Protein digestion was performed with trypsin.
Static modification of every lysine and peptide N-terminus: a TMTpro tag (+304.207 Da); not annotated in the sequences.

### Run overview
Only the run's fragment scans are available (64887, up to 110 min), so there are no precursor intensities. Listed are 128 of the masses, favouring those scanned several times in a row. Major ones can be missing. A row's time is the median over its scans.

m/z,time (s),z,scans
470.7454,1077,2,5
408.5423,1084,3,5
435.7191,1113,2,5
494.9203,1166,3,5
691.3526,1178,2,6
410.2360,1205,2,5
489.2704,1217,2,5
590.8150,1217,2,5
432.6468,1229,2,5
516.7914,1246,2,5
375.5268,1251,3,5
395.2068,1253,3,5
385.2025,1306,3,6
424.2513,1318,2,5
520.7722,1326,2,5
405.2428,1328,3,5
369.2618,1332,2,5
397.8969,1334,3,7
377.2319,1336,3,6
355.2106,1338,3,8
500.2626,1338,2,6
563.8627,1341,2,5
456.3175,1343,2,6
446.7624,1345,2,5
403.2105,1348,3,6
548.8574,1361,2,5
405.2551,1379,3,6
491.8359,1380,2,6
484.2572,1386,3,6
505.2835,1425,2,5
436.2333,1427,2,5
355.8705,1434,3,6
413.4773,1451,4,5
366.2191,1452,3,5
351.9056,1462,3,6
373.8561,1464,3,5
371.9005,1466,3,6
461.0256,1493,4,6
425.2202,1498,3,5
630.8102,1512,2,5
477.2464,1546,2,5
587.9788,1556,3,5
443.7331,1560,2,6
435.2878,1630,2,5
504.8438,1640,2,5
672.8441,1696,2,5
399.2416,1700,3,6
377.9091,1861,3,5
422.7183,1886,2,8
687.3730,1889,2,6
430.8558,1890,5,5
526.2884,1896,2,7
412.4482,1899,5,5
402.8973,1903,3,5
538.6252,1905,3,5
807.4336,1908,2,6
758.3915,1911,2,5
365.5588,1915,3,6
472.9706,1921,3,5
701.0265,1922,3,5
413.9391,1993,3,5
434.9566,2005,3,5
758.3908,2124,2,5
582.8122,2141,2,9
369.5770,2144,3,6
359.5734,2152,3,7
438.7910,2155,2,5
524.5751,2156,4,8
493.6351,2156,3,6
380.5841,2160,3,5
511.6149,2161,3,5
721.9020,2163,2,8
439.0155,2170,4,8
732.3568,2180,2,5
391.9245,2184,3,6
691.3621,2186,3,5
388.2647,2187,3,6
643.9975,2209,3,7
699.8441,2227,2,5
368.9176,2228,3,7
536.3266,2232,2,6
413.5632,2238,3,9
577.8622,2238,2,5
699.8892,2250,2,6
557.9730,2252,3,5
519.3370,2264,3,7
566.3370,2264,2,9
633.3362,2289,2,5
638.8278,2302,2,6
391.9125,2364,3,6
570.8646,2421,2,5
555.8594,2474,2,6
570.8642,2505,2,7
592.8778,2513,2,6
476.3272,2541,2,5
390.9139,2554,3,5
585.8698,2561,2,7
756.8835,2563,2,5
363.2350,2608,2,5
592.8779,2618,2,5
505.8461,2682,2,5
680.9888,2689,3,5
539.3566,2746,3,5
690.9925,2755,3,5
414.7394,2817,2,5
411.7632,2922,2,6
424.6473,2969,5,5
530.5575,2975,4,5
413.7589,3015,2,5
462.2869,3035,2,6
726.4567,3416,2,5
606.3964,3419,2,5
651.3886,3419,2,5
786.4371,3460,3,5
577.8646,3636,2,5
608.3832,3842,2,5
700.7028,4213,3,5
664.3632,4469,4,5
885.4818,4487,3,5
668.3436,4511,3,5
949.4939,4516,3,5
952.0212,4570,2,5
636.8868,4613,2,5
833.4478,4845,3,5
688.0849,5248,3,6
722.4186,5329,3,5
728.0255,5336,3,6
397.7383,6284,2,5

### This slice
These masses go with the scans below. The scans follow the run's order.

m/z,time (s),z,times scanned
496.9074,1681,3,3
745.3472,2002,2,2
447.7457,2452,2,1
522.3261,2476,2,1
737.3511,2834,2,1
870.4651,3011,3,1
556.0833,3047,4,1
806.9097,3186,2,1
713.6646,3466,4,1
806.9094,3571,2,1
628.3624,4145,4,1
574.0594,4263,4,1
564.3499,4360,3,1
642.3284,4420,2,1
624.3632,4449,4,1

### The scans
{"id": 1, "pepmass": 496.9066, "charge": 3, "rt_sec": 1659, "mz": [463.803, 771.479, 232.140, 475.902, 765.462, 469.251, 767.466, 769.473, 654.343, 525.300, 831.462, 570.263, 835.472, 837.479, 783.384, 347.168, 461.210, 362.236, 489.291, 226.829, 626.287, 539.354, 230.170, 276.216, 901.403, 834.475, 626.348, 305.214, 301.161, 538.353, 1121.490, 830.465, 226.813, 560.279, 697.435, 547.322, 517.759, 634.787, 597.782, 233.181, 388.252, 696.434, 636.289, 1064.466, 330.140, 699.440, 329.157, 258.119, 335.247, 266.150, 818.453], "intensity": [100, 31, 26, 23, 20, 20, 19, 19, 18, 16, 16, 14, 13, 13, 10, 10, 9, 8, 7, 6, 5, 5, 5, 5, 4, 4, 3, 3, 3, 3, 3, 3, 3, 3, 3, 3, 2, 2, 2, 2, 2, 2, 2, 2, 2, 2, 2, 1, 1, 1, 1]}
Fragment assignments:
232.140 → y2
362.236 → b1
525.300 → b2
654.343 → b3
783.384 → b4
329.157 → y3-17
626.348 → a3
305.214 → cleaved tag
Putative IDs: {"GYEEM(ox)VNNGR": 0.98}

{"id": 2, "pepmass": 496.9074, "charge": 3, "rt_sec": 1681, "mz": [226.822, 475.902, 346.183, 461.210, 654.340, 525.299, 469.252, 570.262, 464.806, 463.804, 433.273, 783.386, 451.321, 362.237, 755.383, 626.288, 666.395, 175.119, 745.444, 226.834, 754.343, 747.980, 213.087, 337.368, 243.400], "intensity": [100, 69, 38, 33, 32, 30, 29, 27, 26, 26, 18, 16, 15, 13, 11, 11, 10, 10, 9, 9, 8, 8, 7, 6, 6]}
The same precursor as scan 1 and at about the same time. Shared peaks include that scan's b1, b2, b3 and b4.
Fragment assignments:
175.119 → y1
346.183 → y3
362.237 → b1
525.299 → b2
654.340 → b3
783.386 → b4
Putative IDs: {"GYEEM(ox)VNNGR": 0.99}

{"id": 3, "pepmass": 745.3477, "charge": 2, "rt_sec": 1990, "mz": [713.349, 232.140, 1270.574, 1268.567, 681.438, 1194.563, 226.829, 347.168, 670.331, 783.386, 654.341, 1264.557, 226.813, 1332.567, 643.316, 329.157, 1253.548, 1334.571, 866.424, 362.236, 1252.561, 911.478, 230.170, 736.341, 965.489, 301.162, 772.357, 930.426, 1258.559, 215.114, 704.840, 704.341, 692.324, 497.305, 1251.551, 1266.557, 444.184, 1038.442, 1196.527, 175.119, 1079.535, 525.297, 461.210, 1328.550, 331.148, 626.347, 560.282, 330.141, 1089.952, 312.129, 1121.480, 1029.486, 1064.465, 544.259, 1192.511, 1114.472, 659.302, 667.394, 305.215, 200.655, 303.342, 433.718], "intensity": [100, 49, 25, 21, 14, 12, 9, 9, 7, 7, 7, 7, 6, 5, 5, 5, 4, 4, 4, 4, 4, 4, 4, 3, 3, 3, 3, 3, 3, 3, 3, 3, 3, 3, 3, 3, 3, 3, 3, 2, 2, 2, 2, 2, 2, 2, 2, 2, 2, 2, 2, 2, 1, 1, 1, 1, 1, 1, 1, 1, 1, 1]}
Compared with scan 2, this peptide measures about 0.98 Da heavier. The peaks in common include scan 2's b1, b2, b3, b4 and y1. Shifted by that mass: that scan's y3 to 347.168.
Fragment assignments:
175.119 → y1
232.140 → y2
347.168 → y3
461.210 → y4
560.282 → y5
362.236 → b1
525.297 → b2
654.341 → b3
783.386 → b4
930.426 → b5
1029.486 → b6
1258.559 → b8
215.114 → y2-17
329.157 → y3-18
330.141 → y3-17
444.184 → y4-17
643.316 → y6-64
772.357 → y7-64
1064.465 → y9-64
866.424 → b5-64
965.489 → b6-64
1079.535 → b7-64
1194.563 → b8-64
497.305 → a2
626.347 → a3
713.349 → prec-64^2+
736.341 → prec-18^2+
305.215 → cleaved tag
Putative IDs: {"GYEEM(ox)VNN(deam)GR": 0.99}

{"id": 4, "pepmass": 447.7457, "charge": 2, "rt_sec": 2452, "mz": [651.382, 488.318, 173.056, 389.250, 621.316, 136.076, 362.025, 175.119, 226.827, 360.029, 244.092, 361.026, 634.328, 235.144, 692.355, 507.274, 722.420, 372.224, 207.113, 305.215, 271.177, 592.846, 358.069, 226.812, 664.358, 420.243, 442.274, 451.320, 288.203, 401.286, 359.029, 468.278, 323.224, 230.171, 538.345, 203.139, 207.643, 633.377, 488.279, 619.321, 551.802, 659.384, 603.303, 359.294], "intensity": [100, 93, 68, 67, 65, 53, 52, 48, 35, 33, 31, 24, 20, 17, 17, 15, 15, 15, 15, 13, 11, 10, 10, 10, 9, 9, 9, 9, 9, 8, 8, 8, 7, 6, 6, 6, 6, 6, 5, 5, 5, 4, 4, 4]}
Fragment assignments: none made
Putative IDs: unknown

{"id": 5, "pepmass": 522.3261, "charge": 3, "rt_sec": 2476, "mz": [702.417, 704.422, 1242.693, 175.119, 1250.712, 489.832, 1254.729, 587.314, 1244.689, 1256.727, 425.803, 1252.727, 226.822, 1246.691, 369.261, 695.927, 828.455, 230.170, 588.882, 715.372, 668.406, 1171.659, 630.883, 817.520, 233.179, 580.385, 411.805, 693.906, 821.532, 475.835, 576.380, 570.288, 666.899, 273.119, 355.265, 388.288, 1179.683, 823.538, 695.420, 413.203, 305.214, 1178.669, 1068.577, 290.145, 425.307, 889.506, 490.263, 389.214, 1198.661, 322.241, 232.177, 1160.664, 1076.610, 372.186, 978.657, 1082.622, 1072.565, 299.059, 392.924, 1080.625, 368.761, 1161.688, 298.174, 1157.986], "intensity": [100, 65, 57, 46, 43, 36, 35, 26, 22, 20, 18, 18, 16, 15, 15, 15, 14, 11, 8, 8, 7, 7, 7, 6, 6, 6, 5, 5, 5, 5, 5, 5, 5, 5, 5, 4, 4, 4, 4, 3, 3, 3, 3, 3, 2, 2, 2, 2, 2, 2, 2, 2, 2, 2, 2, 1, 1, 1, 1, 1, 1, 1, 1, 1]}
Fragment assignments:
175.119 → y1
290.145 → y2
389.214 → y3
490.263 → y4
587.314 → y5
715.372 → y6
828.455 → y7
369.261 → b1^2+
425.803 → b2^2+
978.657 → b3
489.832 → b3^2+
588.882 → b5^2+
695.927 → b7^2+
273.119 → y2-17
372.186 → y3-17
570.288 → y5-17
298.174 → int PTV
413.203 → int PTVD
305.214 → cleaved tag
Putative IDs: {"KIQPTVDR": 0.99}

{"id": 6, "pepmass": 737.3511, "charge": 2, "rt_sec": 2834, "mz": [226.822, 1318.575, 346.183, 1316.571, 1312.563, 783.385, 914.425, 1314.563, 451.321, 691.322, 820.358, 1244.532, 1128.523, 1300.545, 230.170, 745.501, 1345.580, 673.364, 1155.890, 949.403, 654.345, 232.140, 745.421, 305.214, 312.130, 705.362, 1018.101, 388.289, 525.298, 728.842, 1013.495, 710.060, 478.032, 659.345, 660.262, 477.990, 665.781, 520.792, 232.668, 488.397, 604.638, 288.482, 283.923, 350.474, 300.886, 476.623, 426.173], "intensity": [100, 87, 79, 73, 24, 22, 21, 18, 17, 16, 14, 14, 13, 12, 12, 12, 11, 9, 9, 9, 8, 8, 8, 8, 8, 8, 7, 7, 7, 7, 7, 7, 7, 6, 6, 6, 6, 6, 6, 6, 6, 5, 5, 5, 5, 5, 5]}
Compared with scan 3, the neutral mass is about 15.99 Da lighter. Shared peaks include that scan's b2, b3, b4 and y2. Moved by the same mass: that scan's b5 to 914.425, b6 to 1013.495.
Fragment assignments:
232.140 → y2
346.183 → y3
691.322 → y6
820.358 → y7
949.403 → y8
525.298 → b2
654.345 → b3
783.385 → b4
914.425 → b5
1013.495 → b6
1128.523 → b7
728.842 → prec-17^2+
305.214 → cleaved tag
Putative IDs: {"GYEEMVN(deam)NGR": 0.99}

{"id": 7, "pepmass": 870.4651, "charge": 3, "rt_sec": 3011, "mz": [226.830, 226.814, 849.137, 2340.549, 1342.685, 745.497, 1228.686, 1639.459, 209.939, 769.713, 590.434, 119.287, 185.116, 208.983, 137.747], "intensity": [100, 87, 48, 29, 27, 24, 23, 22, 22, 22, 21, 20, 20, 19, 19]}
Fragment assignments: none made
Putative IDs: none found

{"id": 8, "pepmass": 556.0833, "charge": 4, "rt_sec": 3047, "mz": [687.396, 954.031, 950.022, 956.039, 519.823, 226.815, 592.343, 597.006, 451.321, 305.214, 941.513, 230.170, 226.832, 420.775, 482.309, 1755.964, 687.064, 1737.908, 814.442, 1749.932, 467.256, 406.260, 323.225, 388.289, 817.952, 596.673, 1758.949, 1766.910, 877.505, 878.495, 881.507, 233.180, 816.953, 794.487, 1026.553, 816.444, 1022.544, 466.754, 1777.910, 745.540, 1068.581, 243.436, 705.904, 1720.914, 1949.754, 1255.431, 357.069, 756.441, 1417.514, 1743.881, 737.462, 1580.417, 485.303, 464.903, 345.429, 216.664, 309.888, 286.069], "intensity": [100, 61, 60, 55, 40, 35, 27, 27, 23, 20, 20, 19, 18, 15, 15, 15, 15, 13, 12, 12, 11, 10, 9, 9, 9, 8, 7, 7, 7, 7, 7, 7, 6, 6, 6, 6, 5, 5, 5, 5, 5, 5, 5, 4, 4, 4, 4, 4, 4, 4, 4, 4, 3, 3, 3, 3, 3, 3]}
Fragment assignments:
451.321 → y1
519.823 → y6^2+
406.260 → b1
592.343 → b5^2+
705.904 → b7^2+
737.462 → y3-17
794.487 → y4-17
877.505 → b10-17^2+
305.214 → cleaved tag
Putative IDs: {"TTEKDNLGFRK": 0.90}

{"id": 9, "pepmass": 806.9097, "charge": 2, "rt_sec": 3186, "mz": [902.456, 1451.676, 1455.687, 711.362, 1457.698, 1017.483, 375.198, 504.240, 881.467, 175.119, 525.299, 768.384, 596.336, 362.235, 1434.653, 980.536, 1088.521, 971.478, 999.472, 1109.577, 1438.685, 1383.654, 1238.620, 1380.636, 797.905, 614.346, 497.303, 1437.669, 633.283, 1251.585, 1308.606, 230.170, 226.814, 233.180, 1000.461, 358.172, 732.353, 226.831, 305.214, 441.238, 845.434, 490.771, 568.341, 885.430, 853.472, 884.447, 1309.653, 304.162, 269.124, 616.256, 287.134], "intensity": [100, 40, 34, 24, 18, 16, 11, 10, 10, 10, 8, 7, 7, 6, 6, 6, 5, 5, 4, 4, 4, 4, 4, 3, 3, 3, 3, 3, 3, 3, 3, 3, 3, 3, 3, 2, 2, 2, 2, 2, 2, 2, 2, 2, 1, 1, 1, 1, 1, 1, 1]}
Fragment assignments:
175.119 → y1
304.162 → y2
375.198 → y3
504.240 → y4
633.283 → y5
732.353 → y6
845.434 → y7
902.456 → y8
1017.483 → y9
1088.521 → y10
1251.585 → y11
362.235 → b1
525.299 → b2
596.336 → b3
711.362 → b4
768.384 → b5
881.467 → b6
980.536 → b7
1109.577 → b8
1238.620 → b9
1309.653 → b10
287.134 → y2-17
358.172 → y3-17
616.256 → y5-17
884.447 → y8-18
885.430 → y8-17
999.472 → y9-18
1000.461 → y9-17
497.303 → a2
568.341 → a3
853.472 → a6
797.905 → prec-18^2+
305.214 → cleaved tag
Putative IDs: {"GYAN(deam)GLVEEAER": 0.99}

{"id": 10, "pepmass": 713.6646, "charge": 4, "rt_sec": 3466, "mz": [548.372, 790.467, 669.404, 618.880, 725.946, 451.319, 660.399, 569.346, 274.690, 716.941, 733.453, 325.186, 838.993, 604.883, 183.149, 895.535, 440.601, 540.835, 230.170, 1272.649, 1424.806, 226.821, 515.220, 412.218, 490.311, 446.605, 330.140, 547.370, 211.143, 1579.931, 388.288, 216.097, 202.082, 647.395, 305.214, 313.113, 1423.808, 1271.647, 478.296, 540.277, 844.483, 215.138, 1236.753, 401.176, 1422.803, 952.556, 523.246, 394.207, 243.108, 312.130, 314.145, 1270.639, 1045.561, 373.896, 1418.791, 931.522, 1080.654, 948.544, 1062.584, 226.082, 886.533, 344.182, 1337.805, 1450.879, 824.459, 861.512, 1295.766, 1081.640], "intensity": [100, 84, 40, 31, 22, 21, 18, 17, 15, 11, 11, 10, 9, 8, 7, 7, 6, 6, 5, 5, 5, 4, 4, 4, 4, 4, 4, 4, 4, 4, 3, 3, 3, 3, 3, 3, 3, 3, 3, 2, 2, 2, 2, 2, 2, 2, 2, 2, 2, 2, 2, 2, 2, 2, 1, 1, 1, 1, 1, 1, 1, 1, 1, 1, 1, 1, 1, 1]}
Fragment assignments:
451.319 → y1
548.372 → y2
274.690 → y2^2+
733.453 → y4
861.512 → y5
948.544 → y6
1062.584 → y7
490.311 → b4^2+
1080.654 → b5
540.835 → b5^2+
569.346 → b6^2+
1236.753 → b7
618.880 → b7^2+
1337.805 → b8
669.404 → b8^2+
1450.879 → b9
725.946 → b9^2+
1579.931 → b10
790.467 → b10^2+
838.993 → b11^2+
895.535 → b12^2+
952.556 → b13^2+
844.483 → y5-17
931.522 → y6-17
1045.561 → y7-17
660.399 → b8-18^2+
716.941 → b9-18^2+
886.533 → b12-18^2+
183.149 → int PI-28
202.082 → int NS
211.143 → int PI
215.138 → int TL
216.097 → int NT
243.108 → int QN
312.130 → int NSQ-18
314.145 → int QNA
325.186 → int PIN
330.140 → int NSQ
344.182 → int TLE
401.176 → int SQNA
412.218 → int PINS
540.277 → int PINSQ
305.214 → cleaved tag
Putative IDs: {"GKANTGVTLEPINSQNAPK": 0.99}

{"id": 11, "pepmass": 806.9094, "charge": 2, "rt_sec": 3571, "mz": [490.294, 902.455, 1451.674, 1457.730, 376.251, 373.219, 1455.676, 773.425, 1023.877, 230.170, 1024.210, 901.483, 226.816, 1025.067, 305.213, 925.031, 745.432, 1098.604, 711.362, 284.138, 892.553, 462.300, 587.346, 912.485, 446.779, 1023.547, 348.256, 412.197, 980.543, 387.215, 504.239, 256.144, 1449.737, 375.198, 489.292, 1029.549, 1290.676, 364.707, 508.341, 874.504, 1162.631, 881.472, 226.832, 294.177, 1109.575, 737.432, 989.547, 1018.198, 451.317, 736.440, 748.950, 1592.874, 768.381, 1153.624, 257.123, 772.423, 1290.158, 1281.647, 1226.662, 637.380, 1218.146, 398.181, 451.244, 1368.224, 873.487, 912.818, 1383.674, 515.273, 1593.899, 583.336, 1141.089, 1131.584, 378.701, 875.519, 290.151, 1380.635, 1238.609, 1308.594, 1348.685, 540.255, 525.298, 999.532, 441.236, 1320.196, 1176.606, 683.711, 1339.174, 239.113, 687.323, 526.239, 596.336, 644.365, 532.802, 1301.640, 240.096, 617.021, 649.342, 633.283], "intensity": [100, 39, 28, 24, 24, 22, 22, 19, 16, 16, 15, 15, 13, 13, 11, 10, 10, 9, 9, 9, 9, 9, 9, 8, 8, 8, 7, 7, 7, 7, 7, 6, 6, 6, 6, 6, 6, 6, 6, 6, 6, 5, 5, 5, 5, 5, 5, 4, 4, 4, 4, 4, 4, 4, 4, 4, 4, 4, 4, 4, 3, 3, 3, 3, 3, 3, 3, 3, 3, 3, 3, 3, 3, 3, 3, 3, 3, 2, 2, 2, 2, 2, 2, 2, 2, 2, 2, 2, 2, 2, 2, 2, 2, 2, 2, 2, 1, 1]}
Same precursor as scan 9, but 6 min later. Shared peaks include that scan's b6, b7, b8, b9, y3, y4, y5 and y8.
Fragment assignments:
375.198 → y3
504.239 → y4
633.283 → y5
902.455 → y8
525.298 → b2
596.336 → b3
711.362 → b4
768.381 → b5
881.472 → b6
980.543 → b7
1109.575 → b8
1238.609 → b9
305.213 → cleaved tag
Putative IDs: {"GYAN(deam)GLVEEAER": 0.90}

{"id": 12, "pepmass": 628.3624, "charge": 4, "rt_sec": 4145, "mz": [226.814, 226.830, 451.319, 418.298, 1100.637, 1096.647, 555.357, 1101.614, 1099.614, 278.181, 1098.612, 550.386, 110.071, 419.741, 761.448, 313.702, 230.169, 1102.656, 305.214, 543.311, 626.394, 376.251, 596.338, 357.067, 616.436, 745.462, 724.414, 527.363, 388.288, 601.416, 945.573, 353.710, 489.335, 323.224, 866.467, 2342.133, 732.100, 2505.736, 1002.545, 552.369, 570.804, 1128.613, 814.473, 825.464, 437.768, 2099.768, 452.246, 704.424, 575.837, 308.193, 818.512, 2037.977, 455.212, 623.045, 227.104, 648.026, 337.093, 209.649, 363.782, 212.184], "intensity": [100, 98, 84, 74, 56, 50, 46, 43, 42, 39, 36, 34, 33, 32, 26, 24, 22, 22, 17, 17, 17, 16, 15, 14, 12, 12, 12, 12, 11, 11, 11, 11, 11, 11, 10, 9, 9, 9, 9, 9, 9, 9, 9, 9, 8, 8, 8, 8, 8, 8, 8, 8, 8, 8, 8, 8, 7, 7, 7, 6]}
Fragment assignments:
451.319 → y1
550.386 → y2
418.298 → b1
555.357 → b2
278.181 → b2^2+
626.394 → b3
313.702 → b3^2+
419.741 → b5^2+
814.473 → b9^2+
543.311 → b9^3+
866.467 → y4-17
527.363 → a2
455.212 → int PDLE
1002.545 → int PDLEKD
110.071 → imm(H)
305.214 → cleaved tag
Putative IDs: {"IHAPDLEKDWM(ox)VK": 0.99}

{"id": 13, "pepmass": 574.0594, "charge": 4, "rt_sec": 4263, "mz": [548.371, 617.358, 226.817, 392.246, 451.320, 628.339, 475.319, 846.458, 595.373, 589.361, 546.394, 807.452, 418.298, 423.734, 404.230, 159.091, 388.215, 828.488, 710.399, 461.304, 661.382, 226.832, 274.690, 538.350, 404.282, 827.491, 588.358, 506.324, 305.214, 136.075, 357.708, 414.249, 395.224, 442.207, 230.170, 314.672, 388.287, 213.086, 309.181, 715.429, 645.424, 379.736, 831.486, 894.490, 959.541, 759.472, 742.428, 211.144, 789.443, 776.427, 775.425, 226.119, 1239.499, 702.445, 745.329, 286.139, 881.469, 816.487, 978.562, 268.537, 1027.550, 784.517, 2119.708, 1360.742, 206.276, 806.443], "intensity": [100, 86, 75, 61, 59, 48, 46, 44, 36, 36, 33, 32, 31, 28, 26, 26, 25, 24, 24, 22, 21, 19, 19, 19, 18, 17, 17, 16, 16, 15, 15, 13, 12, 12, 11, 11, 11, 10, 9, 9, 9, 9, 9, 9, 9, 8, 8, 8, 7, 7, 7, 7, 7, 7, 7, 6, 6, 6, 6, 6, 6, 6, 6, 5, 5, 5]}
Fragment assignments:
451.320 → y1
538.350 → y2
595.373 → y3
710.399 → y4
807.452 → y5
404.230 → y5^2+
894.490 → y6
392.246 → b1
617.358 → b3
827.491 → b5
789.443 → y5-18
395.224 → y5-18^2+
1027.550 → b7-18
461.304 → a2
589.361 → a3
442.207 → int SPAW
159.091 → imm(W)
305.214 → cleaved tag
Putative IDs: {"SPQPLMSPAWSPDGSK": 0.99}

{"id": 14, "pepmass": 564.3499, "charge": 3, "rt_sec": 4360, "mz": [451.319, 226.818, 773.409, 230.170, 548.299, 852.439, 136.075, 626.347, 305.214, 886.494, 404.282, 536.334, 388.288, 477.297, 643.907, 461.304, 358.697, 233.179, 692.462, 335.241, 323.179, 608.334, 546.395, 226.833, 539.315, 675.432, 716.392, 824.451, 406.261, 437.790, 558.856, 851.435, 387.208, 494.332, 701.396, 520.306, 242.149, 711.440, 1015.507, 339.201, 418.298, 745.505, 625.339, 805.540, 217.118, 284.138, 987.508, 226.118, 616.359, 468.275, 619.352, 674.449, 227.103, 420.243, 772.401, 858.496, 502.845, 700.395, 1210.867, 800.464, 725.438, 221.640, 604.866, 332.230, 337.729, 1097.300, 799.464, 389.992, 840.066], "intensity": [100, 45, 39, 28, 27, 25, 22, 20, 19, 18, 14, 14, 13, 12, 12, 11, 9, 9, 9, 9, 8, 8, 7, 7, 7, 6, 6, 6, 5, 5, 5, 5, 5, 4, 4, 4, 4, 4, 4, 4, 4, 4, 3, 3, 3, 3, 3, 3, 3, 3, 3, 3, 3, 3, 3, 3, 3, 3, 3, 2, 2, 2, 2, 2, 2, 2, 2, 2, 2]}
Fragment assignments:
451.319 → y1
692.462 → y3
805.540 → y4
420.243 → b1
548.299 → b3
716.392 → b5
773.409 → b6
886.494 → b7
546.395 → y2-18
674.449 → y3-18
675.432 → y3-17
520.306 → a3
858.496 → a7
226.118 → int GAP
242.149 → int AGI
339.201 → int PAGI
305.214 → cleaved tag
Putative IDs: {"DGAPAGILQIK": 0.99}

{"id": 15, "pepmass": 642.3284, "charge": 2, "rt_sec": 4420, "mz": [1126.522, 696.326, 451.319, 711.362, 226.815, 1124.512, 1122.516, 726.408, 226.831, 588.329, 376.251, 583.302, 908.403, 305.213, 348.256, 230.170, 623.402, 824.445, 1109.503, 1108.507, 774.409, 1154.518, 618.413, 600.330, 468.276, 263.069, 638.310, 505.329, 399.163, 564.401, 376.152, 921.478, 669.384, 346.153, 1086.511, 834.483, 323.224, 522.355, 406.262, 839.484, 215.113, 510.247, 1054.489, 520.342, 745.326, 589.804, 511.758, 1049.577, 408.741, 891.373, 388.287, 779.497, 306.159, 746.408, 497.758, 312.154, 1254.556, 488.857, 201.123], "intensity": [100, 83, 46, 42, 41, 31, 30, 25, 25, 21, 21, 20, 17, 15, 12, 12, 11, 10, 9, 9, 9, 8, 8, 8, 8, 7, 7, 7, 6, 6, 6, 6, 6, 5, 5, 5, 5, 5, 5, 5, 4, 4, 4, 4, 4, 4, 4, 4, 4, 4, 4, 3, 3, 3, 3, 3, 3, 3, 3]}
Fragment assignments:
510.247 → y4
696.326 → y5
908.403 → y7
376.251 → b1
588.329 → b3
774.409 → b4
921.478 → b5
215.113 → y2-17
346.153 → y3-17
891.373 → y7-17
348.256 → a1
399.163 → int PDW
305.213 → cleaved tag
Putative IDs: {"APDWFMGR": 0.95}

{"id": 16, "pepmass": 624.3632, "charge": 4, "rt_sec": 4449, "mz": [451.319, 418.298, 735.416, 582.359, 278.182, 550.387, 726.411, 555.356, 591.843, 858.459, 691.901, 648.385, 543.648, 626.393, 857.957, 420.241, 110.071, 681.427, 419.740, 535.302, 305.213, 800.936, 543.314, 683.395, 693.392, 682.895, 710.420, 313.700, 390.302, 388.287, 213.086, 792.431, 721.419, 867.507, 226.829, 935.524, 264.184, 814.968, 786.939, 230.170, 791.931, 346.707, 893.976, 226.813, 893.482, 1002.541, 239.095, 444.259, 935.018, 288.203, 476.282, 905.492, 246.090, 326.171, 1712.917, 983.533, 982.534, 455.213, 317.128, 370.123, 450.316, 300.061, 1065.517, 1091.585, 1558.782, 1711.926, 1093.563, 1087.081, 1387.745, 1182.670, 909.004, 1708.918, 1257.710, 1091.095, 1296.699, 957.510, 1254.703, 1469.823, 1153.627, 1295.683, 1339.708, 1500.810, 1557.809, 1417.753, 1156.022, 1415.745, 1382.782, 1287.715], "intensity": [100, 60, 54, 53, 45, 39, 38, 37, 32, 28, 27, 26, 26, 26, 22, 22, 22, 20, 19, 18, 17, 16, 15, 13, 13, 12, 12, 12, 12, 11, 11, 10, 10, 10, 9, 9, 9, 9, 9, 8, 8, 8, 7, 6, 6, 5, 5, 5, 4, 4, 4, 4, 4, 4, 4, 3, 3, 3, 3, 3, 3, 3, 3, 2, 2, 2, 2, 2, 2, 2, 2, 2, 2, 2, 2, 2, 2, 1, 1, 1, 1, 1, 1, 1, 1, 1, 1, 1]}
Relative to scan 12, the neutral mass is about 16.00 Da lighter. Recurring here: scan 12's b2, b2^2+, b3, b3^2+, b5^2+, b9^3+, y1 and y2.
Fragment assignments:
451.319 → y1
550.387 → y2
681.427 → y3
867.507 → y4
982.534 → y5
935.018 → y10^2+
418.298 → b1
555.356 → b2
278.182 → b2^2+
626.393 → b3
313.700 → b3^2+
419.740 → b5^2+
476.282 → b6^2+
543.314 → b9^3+
390.302 → a1
326.171 → int PDL
455.213 → int PDLE
1002.541 → int PDLEKD
110.071 → imm(H)
305.213 → cleaved tag
543.648 → b9^3+ 13C
935.524 → y10^2+ 13C
983.533 → y5 13C
Putative IDs: {"IHAPDLEKDWMVK": 0.99}

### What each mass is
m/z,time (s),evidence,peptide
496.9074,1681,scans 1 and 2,GYEEM(ox)VNNGR
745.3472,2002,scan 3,GYEEM(ox)VNN(deam)GR
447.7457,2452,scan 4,unknown
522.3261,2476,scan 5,KIQPTVDR
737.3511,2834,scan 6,GYEEMVN(deam)NGR
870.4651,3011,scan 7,unknown
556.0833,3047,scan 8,TTEKDNLGFRK
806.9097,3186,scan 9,GYAN(deam)GLVEEAER
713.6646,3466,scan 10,GKANTGVTLEPINSQNAPK
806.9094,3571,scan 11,GYAN(deam)GLVEEAER
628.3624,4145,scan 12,IHAPDLEKDWM(ox)VK
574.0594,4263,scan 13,SPQPLMSPAWSPDGSK
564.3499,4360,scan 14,DGAPAGILQIK
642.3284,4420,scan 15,APDWFMGR
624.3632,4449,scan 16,IHAPDLEKDWMVK